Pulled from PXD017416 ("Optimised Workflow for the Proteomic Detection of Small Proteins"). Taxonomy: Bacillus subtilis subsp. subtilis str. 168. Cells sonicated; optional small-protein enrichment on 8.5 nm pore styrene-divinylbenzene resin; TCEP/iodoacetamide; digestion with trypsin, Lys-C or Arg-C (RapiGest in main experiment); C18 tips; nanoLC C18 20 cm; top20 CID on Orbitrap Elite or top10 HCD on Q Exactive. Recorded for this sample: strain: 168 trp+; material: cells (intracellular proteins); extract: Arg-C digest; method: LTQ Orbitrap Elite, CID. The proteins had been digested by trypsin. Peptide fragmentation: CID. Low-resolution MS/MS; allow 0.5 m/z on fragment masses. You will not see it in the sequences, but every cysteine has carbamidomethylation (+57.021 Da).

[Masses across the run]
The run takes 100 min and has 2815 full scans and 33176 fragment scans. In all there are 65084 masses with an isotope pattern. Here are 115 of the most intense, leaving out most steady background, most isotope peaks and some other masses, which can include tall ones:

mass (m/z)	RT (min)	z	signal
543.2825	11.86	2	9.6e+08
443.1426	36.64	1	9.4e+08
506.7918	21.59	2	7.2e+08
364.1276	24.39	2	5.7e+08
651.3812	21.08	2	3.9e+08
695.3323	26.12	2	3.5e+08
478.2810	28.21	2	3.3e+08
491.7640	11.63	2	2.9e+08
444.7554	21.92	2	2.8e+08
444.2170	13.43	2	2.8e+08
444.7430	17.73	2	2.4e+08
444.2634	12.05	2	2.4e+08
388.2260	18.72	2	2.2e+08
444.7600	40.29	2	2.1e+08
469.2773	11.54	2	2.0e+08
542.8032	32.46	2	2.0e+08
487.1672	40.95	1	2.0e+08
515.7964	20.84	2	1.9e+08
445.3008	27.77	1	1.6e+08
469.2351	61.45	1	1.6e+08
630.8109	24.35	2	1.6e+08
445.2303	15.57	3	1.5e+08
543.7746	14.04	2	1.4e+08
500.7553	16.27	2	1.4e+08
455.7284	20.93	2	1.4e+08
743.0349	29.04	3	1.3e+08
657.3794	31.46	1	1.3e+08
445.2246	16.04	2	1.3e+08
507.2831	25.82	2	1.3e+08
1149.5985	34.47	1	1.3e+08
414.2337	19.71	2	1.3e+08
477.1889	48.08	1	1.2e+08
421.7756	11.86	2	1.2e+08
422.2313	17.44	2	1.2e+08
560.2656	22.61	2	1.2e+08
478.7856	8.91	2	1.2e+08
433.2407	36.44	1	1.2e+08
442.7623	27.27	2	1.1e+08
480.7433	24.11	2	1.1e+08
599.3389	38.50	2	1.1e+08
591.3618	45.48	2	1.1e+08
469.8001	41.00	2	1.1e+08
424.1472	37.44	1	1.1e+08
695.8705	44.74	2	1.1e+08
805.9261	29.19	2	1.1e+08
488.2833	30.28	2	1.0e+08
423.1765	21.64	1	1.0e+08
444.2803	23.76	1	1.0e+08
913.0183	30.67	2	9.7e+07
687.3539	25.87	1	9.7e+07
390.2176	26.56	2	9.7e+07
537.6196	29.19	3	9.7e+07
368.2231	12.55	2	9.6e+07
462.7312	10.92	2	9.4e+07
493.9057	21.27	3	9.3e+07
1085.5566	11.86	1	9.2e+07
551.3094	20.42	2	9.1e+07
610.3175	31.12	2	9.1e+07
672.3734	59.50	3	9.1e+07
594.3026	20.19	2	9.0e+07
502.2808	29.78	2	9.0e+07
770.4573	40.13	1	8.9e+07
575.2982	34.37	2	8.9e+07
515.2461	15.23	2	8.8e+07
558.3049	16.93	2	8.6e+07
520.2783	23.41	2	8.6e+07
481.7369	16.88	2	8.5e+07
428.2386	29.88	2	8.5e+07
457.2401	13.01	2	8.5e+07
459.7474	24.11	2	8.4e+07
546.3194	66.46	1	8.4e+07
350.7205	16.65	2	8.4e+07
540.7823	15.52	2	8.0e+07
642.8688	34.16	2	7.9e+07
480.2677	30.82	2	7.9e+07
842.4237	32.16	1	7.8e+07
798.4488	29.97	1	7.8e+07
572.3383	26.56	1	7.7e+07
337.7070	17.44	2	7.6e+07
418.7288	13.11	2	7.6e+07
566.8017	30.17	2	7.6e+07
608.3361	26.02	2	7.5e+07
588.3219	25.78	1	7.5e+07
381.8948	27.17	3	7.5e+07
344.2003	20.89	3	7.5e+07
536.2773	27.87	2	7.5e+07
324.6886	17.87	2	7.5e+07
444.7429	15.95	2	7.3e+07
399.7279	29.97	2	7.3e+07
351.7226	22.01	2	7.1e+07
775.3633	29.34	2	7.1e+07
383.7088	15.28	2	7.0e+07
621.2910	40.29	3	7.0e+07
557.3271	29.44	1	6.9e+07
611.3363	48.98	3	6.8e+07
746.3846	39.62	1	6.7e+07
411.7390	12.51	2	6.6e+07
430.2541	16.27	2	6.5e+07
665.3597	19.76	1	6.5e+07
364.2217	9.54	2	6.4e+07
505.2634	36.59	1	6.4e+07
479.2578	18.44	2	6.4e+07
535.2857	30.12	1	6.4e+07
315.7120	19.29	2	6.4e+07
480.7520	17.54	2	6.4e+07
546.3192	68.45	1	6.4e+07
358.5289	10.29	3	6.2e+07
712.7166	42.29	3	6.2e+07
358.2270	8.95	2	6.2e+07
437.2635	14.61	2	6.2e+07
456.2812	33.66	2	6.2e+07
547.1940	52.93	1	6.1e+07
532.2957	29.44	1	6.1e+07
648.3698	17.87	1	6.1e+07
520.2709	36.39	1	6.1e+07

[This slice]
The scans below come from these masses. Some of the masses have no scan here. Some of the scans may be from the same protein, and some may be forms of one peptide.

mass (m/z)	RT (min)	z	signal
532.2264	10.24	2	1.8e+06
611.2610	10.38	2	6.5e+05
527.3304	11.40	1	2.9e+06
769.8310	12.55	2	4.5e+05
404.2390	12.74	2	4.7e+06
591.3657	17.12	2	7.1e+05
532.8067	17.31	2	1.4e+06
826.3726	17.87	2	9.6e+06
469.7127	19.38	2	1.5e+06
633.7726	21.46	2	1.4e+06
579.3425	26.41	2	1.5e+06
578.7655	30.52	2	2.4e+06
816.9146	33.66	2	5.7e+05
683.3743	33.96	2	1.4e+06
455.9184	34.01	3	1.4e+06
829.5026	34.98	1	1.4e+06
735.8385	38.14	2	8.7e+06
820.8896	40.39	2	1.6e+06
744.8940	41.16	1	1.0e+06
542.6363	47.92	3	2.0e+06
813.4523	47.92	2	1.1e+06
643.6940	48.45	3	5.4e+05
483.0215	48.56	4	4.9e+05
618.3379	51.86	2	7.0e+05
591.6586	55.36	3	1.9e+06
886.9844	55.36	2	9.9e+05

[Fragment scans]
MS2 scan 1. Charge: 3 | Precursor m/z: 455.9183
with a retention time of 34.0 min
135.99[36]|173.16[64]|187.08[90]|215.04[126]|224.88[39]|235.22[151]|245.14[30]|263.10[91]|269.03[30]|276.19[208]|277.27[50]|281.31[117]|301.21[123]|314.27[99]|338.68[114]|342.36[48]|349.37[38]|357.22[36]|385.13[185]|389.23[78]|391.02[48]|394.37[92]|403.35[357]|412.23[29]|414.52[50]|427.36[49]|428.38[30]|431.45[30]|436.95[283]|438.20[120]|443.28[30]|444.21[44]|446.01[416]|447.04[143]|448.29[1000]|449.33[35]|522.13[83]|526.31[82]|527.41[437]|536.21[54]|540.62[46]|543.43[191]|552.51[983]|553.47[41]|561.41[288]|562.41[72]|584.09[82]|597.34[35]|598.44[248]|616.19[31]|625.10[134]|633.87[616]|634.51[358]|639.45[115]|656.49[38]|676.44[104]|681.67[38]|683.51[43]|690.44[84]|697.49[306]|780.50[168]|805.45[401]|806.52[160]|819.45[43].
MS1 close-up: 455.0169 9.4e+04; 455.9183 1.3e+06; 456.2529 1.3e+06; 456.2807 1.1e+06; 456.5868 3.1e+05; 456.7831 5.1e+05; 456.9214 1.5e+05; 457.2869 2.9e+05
Interpretation: VYKAVDEIFKPG 99%
Peak assignments:
  173.16 y2
  235.22 a2
  245.14 b2-H2O
  263.10 b2
  281.31 b5++ or y5++
  301.21 y3
  338.68 b6++
  394.37 b7-H2O++ or y7-H2O++
  403.35 y7++ or b7++
  448.29 y4
  449.33 y4 13C
  552.51 y10++
  561.41 y5 or b5
  597.34 b10++
  633.87 y11++
  676.44 b6
  690.44 y6
  805.45 y7 or b7

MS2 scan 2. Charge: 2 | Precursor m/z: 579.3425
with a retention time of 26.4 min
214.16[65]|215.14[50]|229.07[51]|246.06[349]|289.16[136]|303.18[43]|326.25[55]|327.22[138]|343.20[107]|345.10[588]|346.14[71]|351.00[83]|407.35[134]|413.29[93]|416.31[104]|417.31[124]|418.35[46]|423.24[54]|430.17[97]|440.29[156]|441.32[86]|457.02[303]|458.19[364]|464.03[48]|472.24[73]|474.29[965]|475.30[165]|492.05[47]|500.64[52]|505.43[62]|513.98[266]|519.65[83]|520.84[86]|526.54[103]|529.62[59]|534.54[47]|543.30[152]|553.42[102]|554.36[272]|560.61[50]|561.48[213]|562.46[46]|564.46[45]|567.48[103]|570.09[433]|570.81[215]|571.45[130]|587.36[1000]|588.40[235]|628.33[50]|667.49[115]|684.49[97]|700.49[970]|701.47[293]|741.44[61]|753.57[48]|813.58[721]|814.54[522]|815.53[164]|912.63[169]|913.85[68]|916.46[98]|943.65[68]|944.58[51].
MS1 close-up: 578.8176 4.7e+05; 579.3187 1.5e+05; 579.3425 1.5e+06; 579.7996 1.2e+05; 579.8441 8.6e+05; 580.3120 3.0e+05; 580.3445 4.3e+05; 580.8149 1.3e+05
Interpretation: MNVLIIGKGGR 99%
Peak assignments:
  214.16 y2-H2O
  229.07 b2-NH3
  246.06 b2
  289.16 y3
  327.22 b3-H2O
  345.10 b3
  351.00 y7++
  407.35 y8++
  417.31 y4
  418.35 y4 13C
  430.17 a4
  440.29 b4-H2O
  457.02 y9++
  458.19 b4
  474.29 y5
  475.30 y5 13C
  513.98 y10++
  543.30 a5
  553.42 b5-H2O
  554.36 b5-NH3
  570.09 prec-H2O++
  587.36 y6
  588.40 y6 13C
  667.49 b6-NH3
  684.49 b6
  700.49 y7
  701.47 y7 13C
  741.44 b7
  813.58 y8
  912.63 y9

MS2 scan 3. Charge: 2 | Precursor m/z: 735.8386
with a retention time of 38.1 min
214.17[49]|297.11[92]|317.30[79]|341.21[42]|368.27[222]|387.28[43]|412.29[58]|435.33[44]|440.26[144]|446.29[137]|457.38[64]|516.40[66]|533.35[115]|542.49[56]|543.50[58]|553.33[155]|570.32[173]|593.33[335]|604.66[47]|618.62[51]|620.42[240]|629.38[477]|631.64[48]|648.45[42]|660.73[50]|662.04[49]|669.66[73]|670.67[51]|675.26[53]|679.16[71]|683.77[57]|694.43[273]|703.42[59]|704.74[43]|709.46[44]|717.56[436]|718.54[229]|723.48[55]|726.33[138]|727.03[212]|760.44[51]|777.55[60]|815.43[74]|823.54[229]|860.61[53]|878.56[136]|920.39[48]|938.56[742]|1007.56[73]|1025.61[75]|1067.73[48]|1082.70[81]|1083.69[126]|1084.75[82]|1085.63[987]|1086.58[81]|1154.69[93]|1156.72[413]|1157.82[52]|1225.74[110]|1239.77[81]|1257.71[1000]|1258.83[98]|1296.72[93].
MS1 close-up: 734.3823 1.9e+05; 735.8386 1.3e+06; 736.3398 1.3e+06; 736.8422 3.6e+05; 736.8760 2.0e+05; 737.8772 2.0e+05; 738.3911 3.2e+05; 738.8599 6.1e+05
Interpretation: NVTAFDETFEAAR 99%
Peak assignments:
  214.17 b2
  317.30 y3
  368.27 b4-H2O
  412.29 y7++
  446.29 y4
  516.40 b5-NH3
  533.35 b5
  543.50 y9++
  593.33 y5
  620.42 a6 or y11-H2O++
  629.38 y11++
  648.45 b6
  679.16 y12++
  694.43 y6
  727.03 prec-H2O++
  760.44 b7-NH3
  777.55 b7
  823.54 y7
  860.61 b8-H2O
  878.56 b8
  938.56 y8
  1007.56 b9-H2O
  1025.61 b9
  1067.73 y9-H2O
  1085.63 y9
  1086.58 y9 13C
  1154.69 b10
  1156.72 y10
  1157.82 y10 13C
  1225.74 b11
  1239.77 y11-H2O
  1257.71 y11
  1258.83 y11 13C
  1296.72 b12

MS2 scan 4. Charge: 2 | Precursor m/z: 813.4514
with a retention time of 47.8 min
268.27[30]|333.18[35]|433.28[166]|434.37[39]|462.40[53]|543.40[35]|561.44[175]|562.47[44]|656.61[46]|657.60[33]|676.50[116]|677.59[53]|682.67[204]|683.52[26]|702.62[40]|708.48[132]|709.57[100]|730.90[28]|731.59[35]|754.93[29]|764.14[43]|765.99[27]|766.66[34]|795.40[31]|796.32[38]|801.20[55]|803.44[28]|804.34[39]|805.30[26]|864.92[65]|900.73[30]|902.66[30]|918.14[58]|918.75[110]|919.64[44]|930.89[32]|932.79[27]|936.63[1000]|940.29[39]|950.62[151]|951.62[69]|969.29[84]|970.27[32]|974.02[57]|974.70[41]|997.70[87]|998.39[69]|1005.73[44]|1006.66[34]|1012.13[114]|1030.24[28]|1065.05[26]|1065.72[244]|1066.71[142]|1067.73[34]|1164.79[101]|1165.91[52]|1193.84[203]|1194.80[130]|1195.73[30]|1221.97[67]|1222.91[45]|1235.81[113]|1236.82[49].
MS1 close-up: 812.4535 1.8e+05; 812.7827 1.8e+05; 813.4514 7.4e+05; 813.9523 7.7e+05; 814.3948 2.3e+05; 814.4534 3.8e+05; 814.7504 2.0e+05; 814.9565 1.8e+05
Compared with scan 1, this peptide measures about 260.16 Da heavier. Shared peaks include that scan's b6. Moved by the same mass, divided by the ion's charge: that scan's y2 to 433.28 (y4 here), y4 to 708.48 (y6 here), y6 to 950.62 (y8 here), y10++ to 682.67 (y12++ here), y11++ to 764.14 (y13++ here).
Interpretation: VYKAVDEIFKPGLF 99%
Peak assignments:
  433.28 y4
  462.40 b4
  561.44 y5 or b5
  676.50 b6
  677.59 b6 13C
  682.67 y12++
  708.48 y6
  764.14 y13++
  918.75 b8
  919.64 b8 13C
  950.62 y8
  951.62 y8 13C
  1065.72 y9 or b9
  1164.79 y10
  1165.91 y10 13C
  1193.84 b10
  1194.80 b10 13C
  1235.81 y11
  1236.82 y11 13C

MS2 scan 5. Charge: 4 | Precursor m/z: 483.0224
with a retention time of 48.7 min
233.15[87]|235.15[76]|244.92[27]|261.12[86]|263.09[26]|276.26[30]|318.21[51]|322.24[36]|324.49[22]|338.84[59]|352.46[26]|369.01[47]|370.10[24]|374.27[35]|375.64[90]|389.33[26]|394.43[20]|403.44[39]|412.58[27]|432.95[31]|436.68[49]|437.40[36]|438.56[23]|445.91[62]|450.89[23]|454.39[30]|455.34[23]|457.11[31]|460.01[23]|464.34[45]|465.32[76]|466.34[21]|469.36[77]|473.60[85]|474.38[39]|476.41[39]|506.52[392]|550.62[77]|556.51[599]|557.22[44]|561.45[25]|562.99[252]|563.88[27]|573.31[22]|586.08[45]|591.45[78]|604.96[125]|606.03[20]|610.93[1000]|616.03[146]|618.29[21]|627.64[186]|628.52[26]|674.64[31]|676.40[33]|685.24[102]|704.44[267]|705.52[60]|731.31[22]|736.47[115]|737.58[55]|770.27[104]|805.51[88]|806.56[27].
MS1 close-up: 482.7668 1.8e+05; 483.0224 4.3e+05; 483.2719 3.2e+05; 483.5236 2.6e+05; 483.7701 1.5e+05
Interpretation: VYKAVDEIFKPGLFFR 99%
Peak assignments:
  322.24 y2
  375.64 y9+++
  469.36 y3
  506.52 y8++
  556.51 y14+++
  561.45 b5
  562.99 y9++
  610.93 y15+++
  627.64 y10++
  676.40 b6
  685.24 y11++
  736.47 y6
  737.58 y6 13C
  770.27 y13++
  805.51 b7
  806.56 b7 13C

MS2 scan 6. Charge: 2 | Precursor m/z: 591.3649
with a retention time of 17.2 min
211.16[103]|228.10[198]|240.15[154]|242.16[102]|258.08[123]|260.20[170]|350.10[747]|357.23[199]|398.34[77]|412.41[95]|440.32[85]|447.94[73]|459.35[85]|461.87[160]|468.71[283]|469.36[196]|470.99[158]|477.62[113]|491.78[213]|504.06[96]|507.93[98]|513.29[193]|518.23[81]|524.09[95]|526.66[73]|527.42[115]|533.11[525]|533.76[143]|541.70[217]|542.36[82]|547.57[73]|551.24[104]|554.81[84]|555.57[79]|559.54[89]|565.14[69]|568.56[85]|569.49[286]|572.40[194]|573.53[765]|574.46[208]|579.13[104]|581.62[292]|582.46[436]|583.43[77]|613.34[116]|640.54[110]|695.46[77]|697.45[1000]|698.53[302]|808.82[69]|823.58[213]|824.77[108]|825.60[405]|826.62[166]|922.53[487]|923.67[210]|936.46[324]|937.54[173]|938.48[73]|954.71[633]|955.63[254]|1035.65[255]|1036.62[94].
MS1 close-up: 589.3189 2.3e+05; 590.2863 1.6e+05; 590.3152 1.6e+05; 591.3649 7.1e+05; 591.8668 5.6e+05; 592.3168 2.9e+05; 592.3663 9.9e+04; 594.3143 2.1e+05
Interpretation: VQEKGAPIVIK 99%
Peak assignments:
  211.16 b2-NH3
  228.10 b2
  242.16 y2-H2O
  260.20 y2
  357.23 b3
  542.36 b5
  569.49 y5
  582.46 prec-H2O++
  613.34 b6
  640.54 y6
  697.45 y7
  698.53 y7 13C
  823.58 b8
  824.77 b8 13C
  825.60 y8
  826.62 y8 13C
  922.53 b9
  923.67 b9 13C
  954.71 y9
  955.63 y9 13C
  1035.65 b10
  1036.62 b10 13C

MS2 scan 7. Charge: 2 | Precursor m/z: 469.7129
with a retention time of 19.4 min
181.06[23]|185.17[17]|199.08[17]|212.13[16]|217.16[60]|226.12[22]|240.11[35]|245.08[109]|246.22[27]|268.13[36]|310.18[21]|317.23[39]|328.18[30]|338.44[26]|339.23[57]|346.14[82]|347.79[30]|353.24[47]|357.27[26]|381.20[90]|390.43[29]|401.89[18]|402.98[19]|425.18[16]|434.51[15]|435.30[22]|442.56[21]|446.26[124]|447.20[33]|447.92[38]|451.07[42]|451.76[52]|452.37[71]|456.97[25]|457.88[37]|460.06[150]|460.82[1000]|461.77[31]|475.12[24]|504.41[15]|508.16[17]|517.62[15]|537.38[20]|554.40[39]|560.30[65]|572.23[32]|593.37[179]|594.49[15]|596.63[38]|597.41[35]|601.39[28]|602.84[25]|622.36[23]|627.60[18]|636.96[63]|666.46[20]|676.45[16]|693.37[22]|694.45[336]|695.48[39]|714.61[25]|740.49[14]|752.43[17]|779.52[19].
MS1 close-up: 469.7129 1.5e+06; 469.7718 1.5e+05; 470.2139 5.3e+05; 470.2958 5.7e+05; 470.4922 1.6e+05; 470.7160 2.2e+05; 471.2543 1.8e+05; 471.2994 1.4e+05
Compared with scan 3, the neutral mass is about 532.25 Da lighter. Recurring here: that scan's y3, y4, y5 and y6. Shifted by that mass: scan 3's b7 to 245.08 (b2 here), b8 to 346.14 (b3 here), b10 to 622.36 (b5 here), b11 to 693.37 (b6 here).
Interpretation: DETFEAAR 98%
Peak assignments:
  217.16 a2
  245.08 b2
  246.22 y2
  317.23 y3
  328.18 b3-H2O
  346.14 b3
  446.26 y4
  447.20 y4 13C
  460.82 prec-H2O++
  475.12 b4-H2O
  593.37 y5
  594.49 y5 13C
  622.36 b5
  693.37 b6
  694.45 y6
  695.48 y6 13C

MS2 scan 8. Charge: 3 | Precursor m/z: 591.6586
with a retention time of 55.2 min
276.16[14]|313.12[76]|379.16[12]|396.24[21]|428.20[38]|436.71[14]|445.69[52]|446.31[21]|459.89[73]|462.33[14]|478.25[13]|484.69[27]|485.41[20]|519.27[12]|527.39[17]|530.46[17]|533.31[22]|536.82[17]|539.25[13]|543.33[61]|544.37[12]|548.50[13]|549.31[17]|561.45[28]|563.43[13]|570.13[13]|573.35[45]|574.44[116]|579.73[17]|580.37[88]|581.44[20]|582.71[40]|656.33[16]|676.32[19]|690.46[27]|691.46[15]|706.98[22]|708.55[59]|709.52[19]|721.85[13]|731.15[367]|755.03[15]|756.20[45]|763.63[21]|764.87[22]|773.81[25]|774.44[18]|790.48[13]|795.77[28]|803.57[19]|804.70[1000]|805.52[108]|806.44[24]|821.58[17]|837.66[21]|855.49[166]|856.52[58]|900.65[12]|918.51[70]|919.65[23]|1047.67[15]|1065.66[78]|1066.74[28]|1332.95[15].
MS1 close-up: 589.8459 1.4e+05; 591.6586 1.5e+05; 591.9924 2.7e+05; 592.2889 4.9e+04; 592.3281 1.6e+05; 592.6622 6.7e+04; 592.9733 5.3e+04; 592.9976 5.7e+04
Against scan 4, this peptide measures about 147.07 Da heavier. The peaks in common include scan 4's b8. Shifted by that mass, divided by the ion's charge: that scan's y4 to 580.37 (y5 here), y6 to 855.49 (y7 here), y12++ to 756.20 (y13++ here), y13++ to 837.66 (y14++ here).
Interpretation: VYKAVDEIFKPGLFF 99%
Peak assignments:
  313.12 y2
  428.20 y7++
  459.89 b8++
  533.31 b9++
  543.33 b5-H2O
  544.37 b5-H2O 13C
  561.45 b5
  580.37 y5
  581.44 y5 13C
  690.46 y6-H2O
  691.46 y6-H2O 13C
  708.55 y6
  709.52 y6 13C
  731.15 b13++
  756.20 y13++
  804.70 b14++
  837.66 y14++
  855.49 y7
  856.52 y7 13C
  918.51 b8
  919.65 b8 13C
  1065.66 b9
  1066.74 b9 13C

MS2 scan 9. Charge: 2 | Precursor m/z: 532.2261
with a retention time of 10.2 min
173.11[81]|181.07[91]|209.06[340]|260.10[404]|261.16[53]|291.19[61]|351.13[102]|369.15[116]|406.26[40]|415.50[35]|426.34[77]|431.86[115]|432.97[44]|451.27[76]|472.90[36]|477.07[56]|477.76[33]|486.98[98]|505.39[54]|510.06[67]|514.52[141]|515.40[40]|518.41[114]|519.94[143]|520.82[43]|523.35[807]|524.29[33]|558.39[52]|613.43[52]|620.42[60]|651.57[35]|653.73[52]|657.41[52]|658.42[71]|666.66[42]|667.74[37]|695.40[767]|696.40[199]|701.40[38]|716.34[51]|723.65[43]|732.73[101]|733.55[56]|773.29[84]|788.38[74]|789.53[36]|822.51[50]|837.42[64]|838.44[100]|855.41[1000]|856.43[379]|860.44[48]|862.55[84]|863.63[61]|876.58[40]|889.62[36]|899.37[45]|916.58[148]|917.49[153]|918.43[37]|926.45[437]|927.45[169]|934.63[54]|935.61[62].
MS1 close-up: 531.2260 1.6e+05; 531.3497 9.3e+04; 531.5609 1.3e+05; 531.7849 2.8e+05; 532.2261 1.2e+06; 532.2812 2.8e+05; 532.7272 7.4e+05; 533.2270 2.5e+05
Interpretation: HACPFCSGK 99%
Peak assignments:
  181.07 a2
  209.06 b2
  291.19 y3
  351.13 b3-H2O
  369.15 b3
  451.27 y4
  523.35 prec-H2O++
  613.43 b5
  695.40 y6
  696.40 y6 13C
  773.29 b6
  837.42 y7-H2O
  838.44 y7-NH3
  855.41 y7
  856.43 y7 13C
  860.44 b7
  899.37 b8-H2O
  917.49 b8
  918.43 b8 13C
  926.45 y8
  927.45 y8 13C

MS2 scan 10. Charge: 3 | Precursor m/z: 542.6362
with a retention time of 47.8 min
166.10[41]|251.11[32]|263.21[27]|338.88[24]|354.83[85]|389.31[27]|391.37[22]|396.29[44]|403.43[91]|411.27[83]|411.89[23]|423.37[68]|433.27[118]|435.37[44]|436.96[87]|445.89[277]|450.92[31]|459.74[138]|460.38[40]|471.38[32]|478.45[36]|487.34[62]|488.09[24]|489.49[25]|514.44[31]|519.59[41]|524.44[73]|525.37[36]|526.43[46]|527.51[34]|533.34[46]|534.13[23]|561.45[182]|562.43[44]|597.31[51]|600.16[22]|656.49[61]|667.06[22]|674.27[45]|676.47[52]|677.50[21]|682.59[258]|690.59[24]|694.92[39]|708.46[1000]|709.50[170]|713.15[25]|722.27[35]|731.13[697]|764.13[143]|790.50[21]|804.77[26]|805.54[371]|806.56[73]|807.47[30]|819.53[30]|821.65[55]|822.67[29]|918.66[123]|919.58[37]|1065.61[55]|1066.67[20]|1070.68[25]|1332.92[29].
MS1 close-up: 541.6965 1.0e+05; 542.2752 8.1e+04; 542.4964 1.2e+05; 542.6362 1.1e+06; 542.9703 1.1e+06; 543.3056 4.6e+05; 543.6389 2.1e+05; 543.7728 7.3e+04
The same neutral mass as scan 4, at another charge and at about the same time. Recurring here: that scan's b6, b8, y4, y6, y12++ and y13++.
Interpretation: VYKAVDEIFKPGLF 99%
Peak assignments:
  166.10 y1
  263.21 b2
  338.88 b6++
  354.83 y6++
  391.37 b3
  403.43 b7++
  411.27 y7++
  433.27 y4
  459.74 b8++
  561.45 y5 or b5
  676.47 b6
  677.50 b6 13C
  682.59 y12++
  690.59 y6-H2O
  708.46 y6
  709.50 y6 13C
  731.13 b13++
  764.13 y13++
  805.54 b7
  806.56 b7 13C
  821.65 y7
  822.67 y7 13C
  918.66 b8
  919.58 b8 13C

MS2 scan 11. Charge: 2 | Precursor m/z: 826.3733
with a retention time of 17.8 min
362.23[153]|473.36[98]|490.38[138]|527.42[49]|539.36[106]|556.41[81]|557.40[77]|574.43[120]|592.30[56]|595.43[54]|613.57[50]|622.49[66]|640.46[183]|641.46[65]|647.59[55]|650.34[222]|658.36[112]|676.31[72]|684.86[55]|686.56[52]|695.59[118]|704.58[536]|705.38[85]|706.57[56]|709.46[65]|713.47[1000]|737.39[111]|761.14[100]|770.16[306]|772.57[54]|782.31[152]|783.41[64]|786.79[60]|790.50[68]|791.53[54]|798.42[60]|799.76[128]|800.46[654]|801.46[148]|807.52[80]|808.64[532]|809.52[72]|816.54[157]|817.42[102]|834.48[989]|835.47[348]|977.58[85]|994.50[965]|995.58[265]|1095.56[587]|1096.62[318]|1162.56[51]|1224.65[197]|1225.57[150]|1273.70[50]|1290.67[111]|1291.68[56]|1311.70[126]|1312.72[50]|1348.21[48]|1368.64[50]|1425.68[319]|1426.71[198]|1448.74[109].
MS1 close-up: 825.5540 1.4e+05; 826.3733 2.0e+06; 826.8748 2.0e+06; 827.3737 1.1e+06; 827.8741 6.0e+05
Interpretation: ILGGSETCPSCQGTGK 99%
Peak assignments:
  362.23 y4
  473.36 y5-NH3
  490.38 y5
  539.36 b6-H2O
  557.40 b6
  640.46 b7-H2O
  641.46 b7-H2O 13C
  650.34 y6
  658.36 b7
  684.86 y13++
  704.58 y14-H2O++
  713.47 y14++
  737.39 y7
  761.14 y15-H2O++
  770.16 y15++
  790.50 a8
  800.46 b8-H2O
  801.46 b8-H2O 13C
  816.54 y8-H2O
  834.48 y8
  835.47 y8 13C
  994.50 y9
  995.58 y9 13C
  1095.56 y10
  1096.62 y10 13C
  1162.56 b11
  1224.65 y11
  1225.57 y11 13C
  1273.70 b12-NH3
  1290.67 b12
  1291.68 b12 13C
  1311.70 y12
  1312.72 y12 13C
  1368.64 y13
  1425.68 y14
  1426.71 y14 13C
  1448.74 b14

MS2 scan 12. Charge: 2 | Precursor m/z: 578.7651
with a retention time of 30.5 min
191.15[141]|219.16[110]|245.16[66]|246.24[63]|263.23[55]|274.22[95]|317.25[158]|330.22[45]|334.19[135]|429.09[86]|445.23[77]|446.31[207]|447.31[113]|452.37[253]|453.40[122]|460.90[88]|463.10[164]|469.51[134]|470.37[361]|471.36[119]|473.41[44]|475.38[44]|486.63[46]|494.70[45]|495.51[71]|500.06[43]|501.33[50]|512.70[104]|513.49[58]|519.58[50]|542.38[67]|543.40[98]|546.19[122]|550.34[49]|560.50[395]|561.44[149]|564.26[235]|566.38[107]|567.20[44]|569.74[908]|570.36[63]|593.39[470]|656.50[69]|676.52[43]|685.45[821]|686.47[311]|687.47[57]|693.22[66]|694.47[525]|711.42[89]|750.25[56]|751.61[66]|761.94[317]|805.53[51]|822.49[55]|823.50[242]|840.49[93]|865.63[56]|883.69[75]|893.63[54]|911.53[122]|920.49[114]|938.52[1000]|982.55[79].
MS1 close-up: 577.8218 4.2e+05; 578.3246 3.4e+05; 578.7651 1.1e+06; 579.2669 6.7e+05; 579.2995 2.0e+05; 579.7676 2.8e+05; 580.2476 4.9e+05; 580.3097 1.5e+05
Compared with scan 7, the neutral mass is about 218.10 Da heavier. Shared peaks include that scan's y2, y3, y4, y5 and y6. Moved by the same mass: that scan's b3 to 564.26 (b5 here), b5 to 840.49 (b7 here), b6 to 911.53 (b8 here).
Interpretation: AFDETFEAAR 99%
Peak assignments:
  191.15 a2
  219.16 b2
  246.24 y2
  317.25 y3
  334.19 b3
  445.23 b4-H2O
  446.31 y4
  460.90 y8-H2O++
  543.40 y9++
  564.26 b5
  569.74 prec-H2O++
  593.39 y5
  694.47 y6
  711.42 b6
  805.53 y7-H2O
  822.49 b7-H2O
  823.50 y7
  840.49 b7
  911.53 b8
  920.49 y8-H2O
  938.52 y8
  982.55 b9

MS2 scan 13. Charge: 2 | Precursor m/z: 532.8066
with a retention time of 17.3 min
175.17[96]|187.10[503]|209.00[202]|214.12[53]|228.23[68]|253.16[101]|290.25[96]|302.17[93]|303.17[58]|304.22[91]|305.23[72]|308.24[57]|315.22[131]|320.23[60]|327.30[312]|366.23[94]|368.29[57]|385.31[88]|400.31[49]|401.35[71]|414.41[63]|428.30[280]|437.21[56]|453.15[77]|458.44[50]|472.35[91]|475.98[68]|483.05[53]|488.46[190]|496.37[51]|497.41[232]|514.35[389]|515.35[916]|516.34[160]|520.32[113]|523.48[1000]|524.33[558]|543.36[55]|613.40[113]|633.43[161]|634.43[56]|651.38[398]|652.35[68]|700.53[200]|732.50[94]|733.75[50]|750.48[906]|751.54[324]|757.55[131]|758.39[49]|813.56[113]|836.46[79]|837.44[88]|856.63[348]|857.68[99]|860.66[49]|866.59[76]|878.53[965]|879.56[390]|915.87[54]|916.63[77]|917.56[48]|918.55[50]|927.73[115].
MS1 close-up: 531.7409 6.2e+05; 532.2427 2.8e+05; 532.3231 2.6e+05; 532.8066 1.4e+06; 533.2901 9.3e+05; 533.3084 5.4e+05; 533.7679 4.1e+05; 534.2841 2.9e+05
Interpretation: HAVETIVKPA 99%
Peak assignments:
  187.10 y2
  209.00 b2
  290.25 b3-H2O
  308.24 b3
  315.22 y3
  414.41 y4
  437.21 b4
  488.46 b9++
  520.32 b5-H2O
  523.48 prec-H2O++
  633.43 b6-H2O
  634.43 b6-H2O 13C
  651.38 b6
  652.35 b6 13C
  732.50 b7-H2O
  750.48 b7
  751.54 b7 13C
  757.55 y7
  758.39 y7 13C
  856.63 y8
  857.68 y8 13C
  860.66 b8-H2O
  878.53 b8
  879.56 b8 13C
  927.73 y9

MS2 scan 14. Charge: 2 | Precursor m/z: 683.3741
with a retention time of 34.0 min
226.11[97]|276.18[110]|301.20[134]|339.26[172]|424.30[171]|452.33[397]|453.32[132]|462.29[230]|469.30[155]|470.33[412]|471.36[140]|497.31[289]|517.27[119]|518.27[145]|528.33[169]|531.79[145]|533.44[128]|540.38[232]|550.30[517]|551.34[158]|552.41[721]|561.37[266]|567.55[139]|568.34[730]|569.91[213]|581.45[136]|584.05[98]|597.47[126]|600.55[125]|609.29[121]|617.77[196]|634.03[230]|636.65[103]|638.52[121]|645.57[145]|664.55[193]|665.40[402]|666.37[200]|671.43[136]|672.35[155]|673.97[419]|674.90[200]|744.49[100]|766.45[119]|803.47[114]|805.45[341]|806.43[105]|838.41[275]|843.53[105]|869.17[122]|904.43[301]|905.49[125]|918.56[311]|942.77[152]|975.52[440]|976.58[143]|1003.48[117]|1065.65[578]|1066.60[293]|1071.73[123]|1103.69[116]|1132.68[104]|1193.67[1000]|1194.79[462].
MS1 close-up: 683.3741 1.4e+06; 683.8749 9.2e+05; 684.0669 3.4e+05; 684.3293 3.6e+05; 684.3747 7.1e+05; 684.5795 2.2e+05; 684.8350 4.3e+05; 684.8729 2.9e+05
The same neutral mass as scan 1, at another charge and at about the same time. Shared peaks include scan 1's y3, y10++ and y11++.
Interpretation: VYKAVDEIFKPG 99%
Peak assignments:
  301.20 y3
  462.29 b4
  533.44 a5 or b9++
  552.41 y10++
  561.37 y5 or b5
  634.03 y11++
  673.97 prec-H2O++
  805.45 y7
  806.43 y7 13C
  904.43 y8
  905.49 y8 13C
  918.56 b8
  975.52 y9
  976.58 y9 13C
  1065.65 b9
  1066.60 b9 13C
  1103.69 y10
  1193.67 b10
  1194.79 b10 13C

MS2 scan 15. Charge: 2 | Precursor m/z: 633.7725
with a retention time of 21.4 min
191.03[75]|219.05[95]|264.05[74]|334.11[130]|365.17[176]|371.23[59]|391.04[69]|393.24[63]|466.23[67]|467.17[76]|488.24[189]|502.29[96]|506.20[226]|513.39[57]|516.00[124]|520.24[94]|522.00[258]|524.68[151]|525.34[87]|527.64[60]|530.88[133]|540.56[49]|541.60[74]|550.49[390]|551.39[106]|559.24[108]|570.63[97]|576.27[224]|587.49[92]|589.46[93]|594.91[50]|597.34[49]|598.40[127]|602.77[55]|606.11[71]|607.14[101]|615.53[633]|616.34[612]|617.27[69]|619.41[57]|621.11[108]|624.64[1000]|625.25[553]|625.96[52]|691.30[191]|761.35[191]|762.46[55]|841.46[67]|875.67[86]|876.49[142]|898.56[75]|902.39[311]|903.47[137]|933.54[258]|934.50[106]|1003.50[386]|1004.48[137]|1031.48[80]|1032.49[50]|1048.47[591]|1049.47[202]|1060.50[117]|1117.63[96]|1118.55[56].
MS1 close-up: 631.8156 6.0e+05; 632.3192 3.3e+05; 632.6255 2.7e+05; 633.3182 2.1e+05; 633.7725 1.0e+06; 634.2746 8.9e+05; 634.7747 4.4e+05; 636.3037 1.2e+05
Interpretation: AFDGDKGPNTGGM 99%
Peak assignments:
  191.03 a2
  219.05 b2
  264.05 y3
  334.11 b3
  365.17 y4
  391.04 b4
  467.17 y10++
  488.24 b5-H2O
  502.29 b10++
  506.20 b5
  524.68 y11++
  530.88 b11++
  559.24 y6-NH3 or b12++
  576.27 y6
  589.46 y12-H2O++
  598.40 y12++
  624.64 prec-H2O++
  691.30 b7
  761.35 y8
  762.46 y8 13C
  876.49 y9
  902.39 b9
  903.47 b9 13C
  933.54 y10
  934.50 y10 13C
  1003.50 b10
  1004.48 b10 13C
  1048.47 y11
  1049.47 y11 13C
  1060.50 b11
  1117.63 b12
  1118.55 b12 13C

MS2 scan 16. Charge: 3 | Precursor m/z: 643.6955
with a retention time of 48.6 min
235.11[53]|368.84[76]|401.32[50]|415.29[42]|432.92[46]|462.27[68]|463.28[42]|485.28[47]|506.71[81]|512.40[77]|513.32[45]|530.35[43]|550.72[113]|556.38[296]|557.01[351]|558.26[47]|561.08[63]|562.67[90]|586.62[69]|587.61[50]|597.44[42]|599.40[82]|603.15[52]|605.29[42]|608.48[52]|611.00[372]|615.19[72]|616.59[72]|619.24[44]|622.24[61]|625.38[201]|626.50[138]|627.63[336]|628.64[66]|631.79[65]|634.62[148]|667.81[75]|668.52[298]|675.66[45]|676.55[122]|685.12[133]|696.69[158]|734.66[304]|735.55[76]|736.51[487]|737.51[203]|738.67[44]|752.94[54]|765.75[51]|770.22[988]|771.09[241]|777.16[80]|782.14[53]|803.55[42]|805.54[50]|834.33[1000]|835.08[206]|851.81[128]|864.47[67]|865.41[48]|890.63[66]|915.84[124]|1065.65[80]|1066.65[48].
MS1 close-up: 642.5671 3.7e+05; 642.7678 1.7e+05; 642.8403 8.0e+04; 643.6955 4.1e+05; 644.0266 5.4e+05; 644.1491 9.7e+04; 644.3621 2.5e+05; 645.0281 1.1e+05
Same neutral mass as scan 5, at another charge and at about the same time. The peaks in common include scan 5's y6, y8++, y9++, y10++, y11++, y13++, y14+++ and y15+++.
Interpretation: VYKAVDEIFKPGLFFR 99%
Peak assignments:
  462.27 b4
  506.71 y8++
  556.38 y14+++
  562.67 y9++
  597.44 b10++
  611.00 y15+++
  627.63 y10++
  676.55 b6 or y11-NH3++
  685.12 y11++
  734.66 y12++
  736.51 y6
  737.51 y6 13C
  770.22 y13++
  805.54 b7
  834.33 y14++
  864.47 y7
  865.41 y7 13C
  915.84 y15++
  1065.65 b9
  1066.65 b9 13C

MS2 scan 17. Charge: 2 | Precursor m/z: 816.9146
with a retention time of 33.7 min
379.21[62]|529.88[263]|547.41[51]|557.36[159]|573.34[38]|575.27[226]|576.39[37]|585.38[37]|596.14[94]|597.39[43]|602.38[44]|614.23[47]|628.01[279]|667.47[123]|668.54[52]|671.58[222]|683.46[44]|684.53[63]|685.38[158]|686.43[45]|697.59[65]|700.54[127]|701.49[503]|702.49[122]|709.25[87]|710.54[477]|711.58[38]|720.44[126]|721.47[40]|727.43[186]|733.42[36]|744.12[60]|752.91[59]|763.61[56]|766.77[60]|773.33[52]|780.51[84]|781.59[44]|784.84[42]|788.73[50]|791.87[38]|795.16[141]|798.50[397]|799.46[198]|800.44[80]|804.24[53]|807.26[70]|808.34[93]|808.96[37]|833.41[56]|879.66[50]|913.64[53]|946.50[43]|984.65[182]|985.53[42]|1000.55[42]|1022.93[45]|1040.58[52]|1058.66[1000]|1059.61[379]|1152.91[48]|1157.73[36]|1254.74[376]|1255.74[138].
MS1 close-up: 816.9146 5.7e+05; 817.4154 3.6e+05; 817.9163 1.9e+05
Interpretation: GAYSPVPQISEETVR 99%
Peak assignments:
  379.21 b4
  529.88 y9++
  547.41 a6
  557.36 b6-H2O
  575.27 b6
  576.39 b6 13C
  628.01 y11++
  671.58 y12++
  720.44 y6
  721.47 y6 13C
  752.91 y13++
  833.41 y7
  913.64 b9
  1000.55 b10
  1040.58 y9-H2O
  1058.66 y9
  1059.61 y9 13C
  1157.73 y10
  1254.74 y11
  1255.74 y11 13C

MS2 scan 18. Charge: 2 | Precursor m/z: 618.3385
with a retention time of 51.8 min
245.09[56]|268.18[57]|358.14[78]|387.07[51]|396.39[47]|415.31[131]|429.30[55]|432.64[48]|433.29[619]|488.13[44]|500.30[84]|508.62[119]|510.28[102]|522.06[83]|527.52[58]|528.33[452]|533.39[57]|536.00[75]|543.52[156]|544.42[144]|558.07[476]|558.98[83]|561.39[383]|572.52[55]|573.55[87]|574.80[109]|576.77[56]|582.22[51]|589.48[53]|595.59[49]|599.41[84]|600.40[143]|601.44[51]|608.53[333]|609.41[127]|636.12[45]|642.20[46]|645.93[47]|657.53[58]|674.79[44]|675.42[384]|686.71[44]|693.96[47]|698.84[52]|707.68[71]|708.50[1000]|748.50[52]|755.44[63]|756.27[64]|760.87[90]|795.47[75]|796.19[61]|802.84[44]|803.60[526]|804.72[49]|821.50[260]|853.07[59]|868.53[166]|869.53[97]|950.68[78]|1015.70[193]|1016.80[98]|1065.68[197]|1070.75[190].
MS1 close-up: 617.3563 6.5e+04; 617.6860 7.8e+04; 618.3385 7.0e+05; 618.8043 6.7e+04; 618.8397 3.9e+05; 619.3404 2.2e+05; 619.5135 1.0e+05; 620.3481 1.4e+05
Compared with scan 10, the neutral mass is about 390.22 Da lighter. The peaks in common include scan 10's y4, y6 and y7. Moved by the same mass: scan 10's b7 to 415.31 (b4 here), b8 to 528.33 (b5 here).
Interpretation: AVDEIFKPGLF 99%
Peak assignments:
  268.18 b3-H2O
  415.31 b4
  433.29 y4
  510.28 b5-H2O
  528.33 b5
  533.39 y9++
  561.39 y5
  657.53 b6-H2O
  675.42 b6
  708.50 y6
  803.60 b7
  804.72 b7 13C
  821.50 y7
  950.68 y8
  1065.68 y9
  1070.75 b10

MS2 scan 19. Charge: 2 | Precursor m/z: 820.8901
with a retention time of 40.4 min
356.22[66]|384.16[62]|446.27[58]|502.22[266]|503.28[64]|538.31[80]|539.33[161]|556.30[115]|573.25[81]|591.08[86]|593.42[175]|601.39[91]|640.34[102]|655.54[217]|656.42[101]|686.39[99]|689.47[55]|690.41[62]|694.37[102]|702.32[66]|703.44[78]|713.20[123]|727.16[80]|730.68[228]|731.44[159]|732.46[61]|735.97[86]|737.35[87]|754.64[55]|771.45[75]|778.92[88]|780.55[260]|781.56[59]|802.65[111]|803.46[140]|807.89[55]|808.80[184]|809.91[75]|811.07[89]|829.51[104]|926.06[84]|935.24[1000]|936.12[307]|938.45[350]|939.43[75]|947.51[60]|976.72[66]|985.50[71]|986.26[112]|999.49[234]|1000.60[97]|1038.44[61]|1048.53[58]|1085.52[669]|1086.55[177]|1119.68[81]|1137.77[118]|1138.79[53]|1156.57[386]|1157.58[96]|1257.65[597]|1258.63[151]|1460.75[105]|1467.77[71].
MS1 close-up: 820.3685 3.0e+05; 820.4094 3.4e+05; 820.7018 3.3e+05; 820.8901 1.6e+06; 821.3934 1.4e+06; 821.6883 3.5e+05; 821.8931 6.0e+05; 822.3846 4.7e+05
Against scan 3, the neutral mass is about 170.10 Da heavier. Shared peaks include scan 3's y4, y5, y6, y8, y9, y10 and y11. Shifted by that mass: that scan's b2 to 384.16 (b4 here), b5 to 703.44 (b7 here), b7 to 947.51 (b9 here), b8 to 1048.53 (b10 here).
Interpretation: VANVTAFDETFEAAR 90%
Peak assignments:
  356.22 a4
  384.16 b4
  446.27 y4
  538.31 b6-H2O
  539.33 b6-NH3
  556.30 b6
  593.42 y5
  686.39 b7-NH3
  694.37 y6
  703.44 b7
  735.97 y13++
  771.45 y14++
  938.45 y8
  939.43 y8 13C
  947.51 b9
  1048.53 b10
  1085.52 y9
  1086.55 y9 13C
  1156.57 y10
  1157.58 y10 13C
  1257.65 y11
  1258.63 y11 13C

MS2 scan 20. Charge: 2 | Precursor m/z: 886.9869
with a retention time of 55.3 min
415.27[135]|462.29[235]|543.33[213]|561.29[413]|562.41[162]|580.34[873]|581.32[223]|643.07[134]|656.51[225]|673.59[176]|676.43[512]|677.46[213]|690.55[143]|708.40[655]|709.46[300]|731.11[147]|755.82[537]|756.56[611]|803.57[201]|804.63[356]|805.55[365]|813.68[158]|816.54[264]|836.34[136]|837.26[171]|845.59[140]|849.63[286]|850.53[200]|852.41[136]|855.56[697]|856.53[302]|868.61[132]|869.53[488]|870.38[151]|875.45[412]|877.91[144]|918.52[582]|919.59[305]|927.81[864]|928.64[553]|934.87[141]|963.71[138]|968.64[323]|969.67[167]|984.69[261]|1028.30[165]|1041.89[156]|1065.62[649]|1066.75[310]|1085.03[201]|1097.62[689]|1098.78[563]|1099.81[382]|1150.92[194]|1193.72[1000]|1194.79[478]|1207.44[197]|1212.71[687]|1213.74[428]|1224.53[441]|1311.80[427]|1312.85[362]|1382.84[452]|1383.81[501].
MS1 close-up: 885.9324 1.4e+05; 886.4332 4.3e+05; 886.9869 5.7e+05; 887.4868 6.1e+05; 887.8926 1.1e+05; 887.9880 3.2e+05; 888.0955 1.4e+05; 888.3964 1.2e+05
The same neutral mass as scan 8, in a different charge state and at about the same time. Recurring here: that scan's b5, b8, b9, b13++, b14++, y5, y6 and y7.
Interpretation: VYKAVDEIFKPGLFF 99%
Peak assignments:
  462.29 b4
  543.33 b5-H2O
  561.29 b5
  562.41 b5 13C
  580.34 y5
  581.32 y5 13C
  656.51 y11++
  676.43 b6
  677.46 b6 13C
  690.55 y6-H2O
  708.40 y6
  709.46 y6 13C
  731.11 b13++
  804.63 b14++
  805.55 b7
  855.56 y7
  856.53 y7 13C
  877.91 prec-H2O++
  918.52 b8
  919.59 b8 13C
  968.64 y8
  969.67 y8 13C
  1065.62 b9
  1066.75 b9 13C
  1097.62 y9
  1098.78 y9 13C
  1193.72 b10
  1194.79 b10 13C
  1212.71 y10
  1213.74 y10 13C
  1311.80 y11
  1312.85 y11 13C
  1382.84 y12

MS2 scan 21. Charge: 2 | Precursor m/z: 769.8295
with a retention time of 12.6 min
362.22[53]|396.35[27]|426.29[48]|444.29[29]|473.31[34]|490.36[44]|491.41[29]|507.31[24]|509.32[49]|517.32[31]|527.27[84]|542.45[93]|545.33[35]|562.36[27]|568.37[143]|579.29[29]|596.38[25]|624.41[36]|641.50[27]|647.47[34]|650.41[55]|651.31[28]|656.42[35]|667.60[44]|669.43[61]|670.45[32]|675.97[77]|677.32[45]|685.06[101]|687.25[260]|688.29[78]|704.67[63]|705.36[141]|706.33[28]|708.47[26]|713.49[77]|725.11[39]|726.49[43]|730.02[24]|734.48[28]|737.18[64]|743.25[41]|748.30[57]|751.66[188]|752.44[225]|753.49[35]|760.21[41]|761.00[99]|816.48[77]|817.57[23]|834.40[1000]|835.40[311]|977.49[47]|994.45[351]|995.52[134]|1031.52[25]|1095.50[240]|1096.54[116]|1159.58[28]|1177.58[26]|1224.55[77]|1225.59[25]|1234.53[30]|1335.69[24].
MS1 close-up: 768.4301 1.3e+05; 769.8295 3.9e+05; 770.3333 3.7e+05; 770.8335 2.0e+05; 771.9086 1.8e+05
Relative to scan 11, this peptide measures about 113.09 Da lighter. Shared peaks include scan 11's y4, y5, y6, y8, y9, y10, y11 and y13++. Shifted by that mass: that scan's b6 to 444.29 (b5 here), b7 to 545.33 (b6 here), b12 to 1177.58 (b11 here), b14 to 1335.69 (b13 here).
Interpretation: LGGSETCPSCQGTGK 99%
Peak assignments:
  362.22 y4
  426.29 b5-H2O
  444.29 b5
  473.31 y5-NH3
  490.36 y5
  517.32 a6
  527.27 b6-H2O
  545.33 b6
  650.41 y6
  651.31 y6 13C
  656.42 y12++
  677.32 a7
  685.06 y13++
  687.25 b7-H2O
  688.29 b7-H2O 13C
  705.36 b7
  706.33 b7 13C
  761.00 prec-H2O++
  816.48 y8-H2O
  817.57 y8-H2O 13C
  834.40 y8
  835.40 y8 13C
  977.49 y9-NH3
  994.45 y9
  995.52 y9 13C
  1031.52 b10-H2O
  1095.50 y10
  1096.54 y10 13C
  1159.58 b11-H2O
  1177.58 b11
  1224.55 y11
  1225.59 y11 13C
  1234.53 b12
  1335.69 b13

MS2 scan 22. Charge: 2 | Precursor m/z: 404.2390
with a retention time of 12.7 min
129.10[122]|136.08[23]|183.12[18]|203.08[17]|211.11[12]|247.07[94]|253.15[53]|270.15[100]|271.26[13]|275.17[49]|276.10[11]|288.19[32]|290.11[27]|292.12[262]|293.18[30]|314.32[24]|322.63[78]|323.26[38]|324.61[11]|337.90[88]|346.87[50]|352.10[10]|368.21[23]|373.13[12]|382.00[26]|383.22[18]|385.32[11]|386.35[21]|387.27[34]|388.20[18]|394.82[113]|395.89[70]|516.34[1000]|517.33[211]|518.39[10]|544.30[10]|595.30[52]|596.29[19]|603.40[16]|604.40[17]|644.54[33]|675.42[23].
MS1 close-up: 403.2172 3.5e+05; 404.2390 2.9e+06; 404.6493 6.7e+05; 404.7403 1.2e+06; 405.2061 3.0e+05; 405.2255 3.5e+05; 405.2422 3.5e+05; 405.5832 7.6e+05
Interpretation: none found

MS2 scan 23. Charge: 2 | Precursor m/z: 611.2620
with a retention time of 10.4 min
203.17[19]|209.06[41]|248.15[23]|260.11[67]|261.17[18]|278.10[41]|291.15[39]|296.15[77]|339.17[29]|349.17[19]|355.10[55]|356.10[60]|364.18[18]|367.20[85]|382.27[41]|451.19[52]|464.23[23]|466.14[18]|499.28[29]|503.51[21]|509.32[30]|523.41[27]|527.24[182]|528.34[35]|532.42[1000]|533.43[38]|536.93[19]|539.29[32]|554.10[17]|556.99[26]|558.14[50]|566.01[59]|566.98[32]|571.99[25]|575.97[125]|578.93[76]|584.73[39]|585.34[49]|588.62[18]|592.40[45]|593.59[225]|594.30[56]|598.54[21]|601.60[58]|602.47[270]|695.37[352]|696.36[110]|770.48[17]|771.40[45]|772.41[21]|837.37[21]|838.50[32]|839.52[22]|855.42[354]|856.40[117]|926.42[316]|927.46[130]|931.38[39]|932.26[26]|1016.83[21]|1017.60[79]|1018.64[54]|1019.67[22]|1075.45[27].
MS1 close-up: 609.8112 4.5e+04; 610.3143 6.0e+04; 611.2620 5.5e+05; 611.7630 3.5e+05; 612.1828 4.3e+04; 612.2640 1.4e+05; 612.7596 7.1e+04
Relative to scan 9, this peptide measures about 158.07 Da heavier. Shared peaks include scan 9's y3, y4, y6, y7 and y8. Moved by the same mass: scan 9's b2 to 367.20 (b4 here), b3 to 527.24 (b5 here), b5 to 771.40 (b7 here), b6 to 931.38 (b8 here), b8 to 1075.45 (b10 here).
Interpretation: ASHACPFCSGK 99%
Peak assignments:
  278.10 b3-H2O
  291.15 y3
  296.15 b3
  339.17 a4
  349.17 b4-H2O
  367.20 b4
  451.19 y4
  499.28 a5
  509.32 b5-H2O
  527.24 b5
  528.34 b5 13C
  532.42 y9++
  575.97 y10++
  602.47 prec-H2O++
  695.37 y6
  696.36 y6 13C
  771.40 b7
  772.41 b7 13C
  837.37 y7-H2O
  855.42 y7
  856.40 y7 13C
  926.42 y8
  927.46 y8 13C
  931.38 b8
  932.26 b8 13C
  1075.45 b10

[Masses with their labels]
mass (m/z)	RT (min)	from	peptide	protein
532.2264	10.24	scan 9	HACPFCSGK	yuiA
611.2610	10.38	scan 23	ASHACPFCSGK	yuiA
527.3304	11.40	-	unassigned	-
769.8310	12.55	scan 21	LGGSETCPSCQGTGK	yuiA
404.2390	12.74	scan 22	unassigned	-
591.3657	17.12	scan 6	VQEKGAPIVIK	purD
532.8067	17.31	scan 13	HAVETIVKPA	purD
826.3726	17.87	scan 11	ILGGSETCPSCQGTGK	yuiA
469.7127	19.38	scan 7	DETFEAAR	purD
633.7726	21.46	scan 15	AFDGDKGPNTGGM	purD
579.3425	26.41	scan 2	MNVLIIGKGGR	purD
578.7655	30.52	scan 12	AFDETFEAAR	purD
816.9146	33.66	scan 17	GAYSPVPQISEETVR	purD
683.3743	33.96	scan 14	VYKAVDEIFKPG	purD
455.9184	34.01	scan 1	VYKAVDEIFKPG	purD
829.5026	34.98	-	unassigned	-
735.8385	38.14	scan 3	NVTAFDETFEAAR	purD
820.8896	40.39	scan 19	VANVTAFDETFEAAR	purD
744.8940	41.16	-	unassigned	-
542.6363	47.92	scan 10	VYKAVDEIFKPGLF	purD
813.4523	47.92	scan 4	VYKAVDEIFKPGLF	purD
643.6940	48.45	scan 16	VYKAVDEIFKPGLFFR	purD
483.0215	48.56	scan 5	VYKAVDEIFKPGLFFR	purD
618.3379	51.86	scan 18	AVDEIFKPGLF	purD
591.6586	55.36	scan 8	VYKAVDEIFKPGLFF	purD
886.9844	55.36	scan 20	VYKAVDEIFKPGLFF	purD

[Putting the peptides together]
- Scans 1, 2, 3, 4, 5, 6, 7, 8, 10, 12, 13, 14, 15, 16, 17, 18, 19 and 20: 14 peptides of Phosphoribosylamine--glycine ligase (purD, P12039). These scans cover residues 1-11, 133-143, 216-253, 377-391 and 394-409 of its 422 residues.
- Scans 9, 11, 21 and 23: 4 peptides of Uncharacterized protein YuiA (yuiA, O32110). These scans cover residues 8-18 and 24-39 of its 47 residues.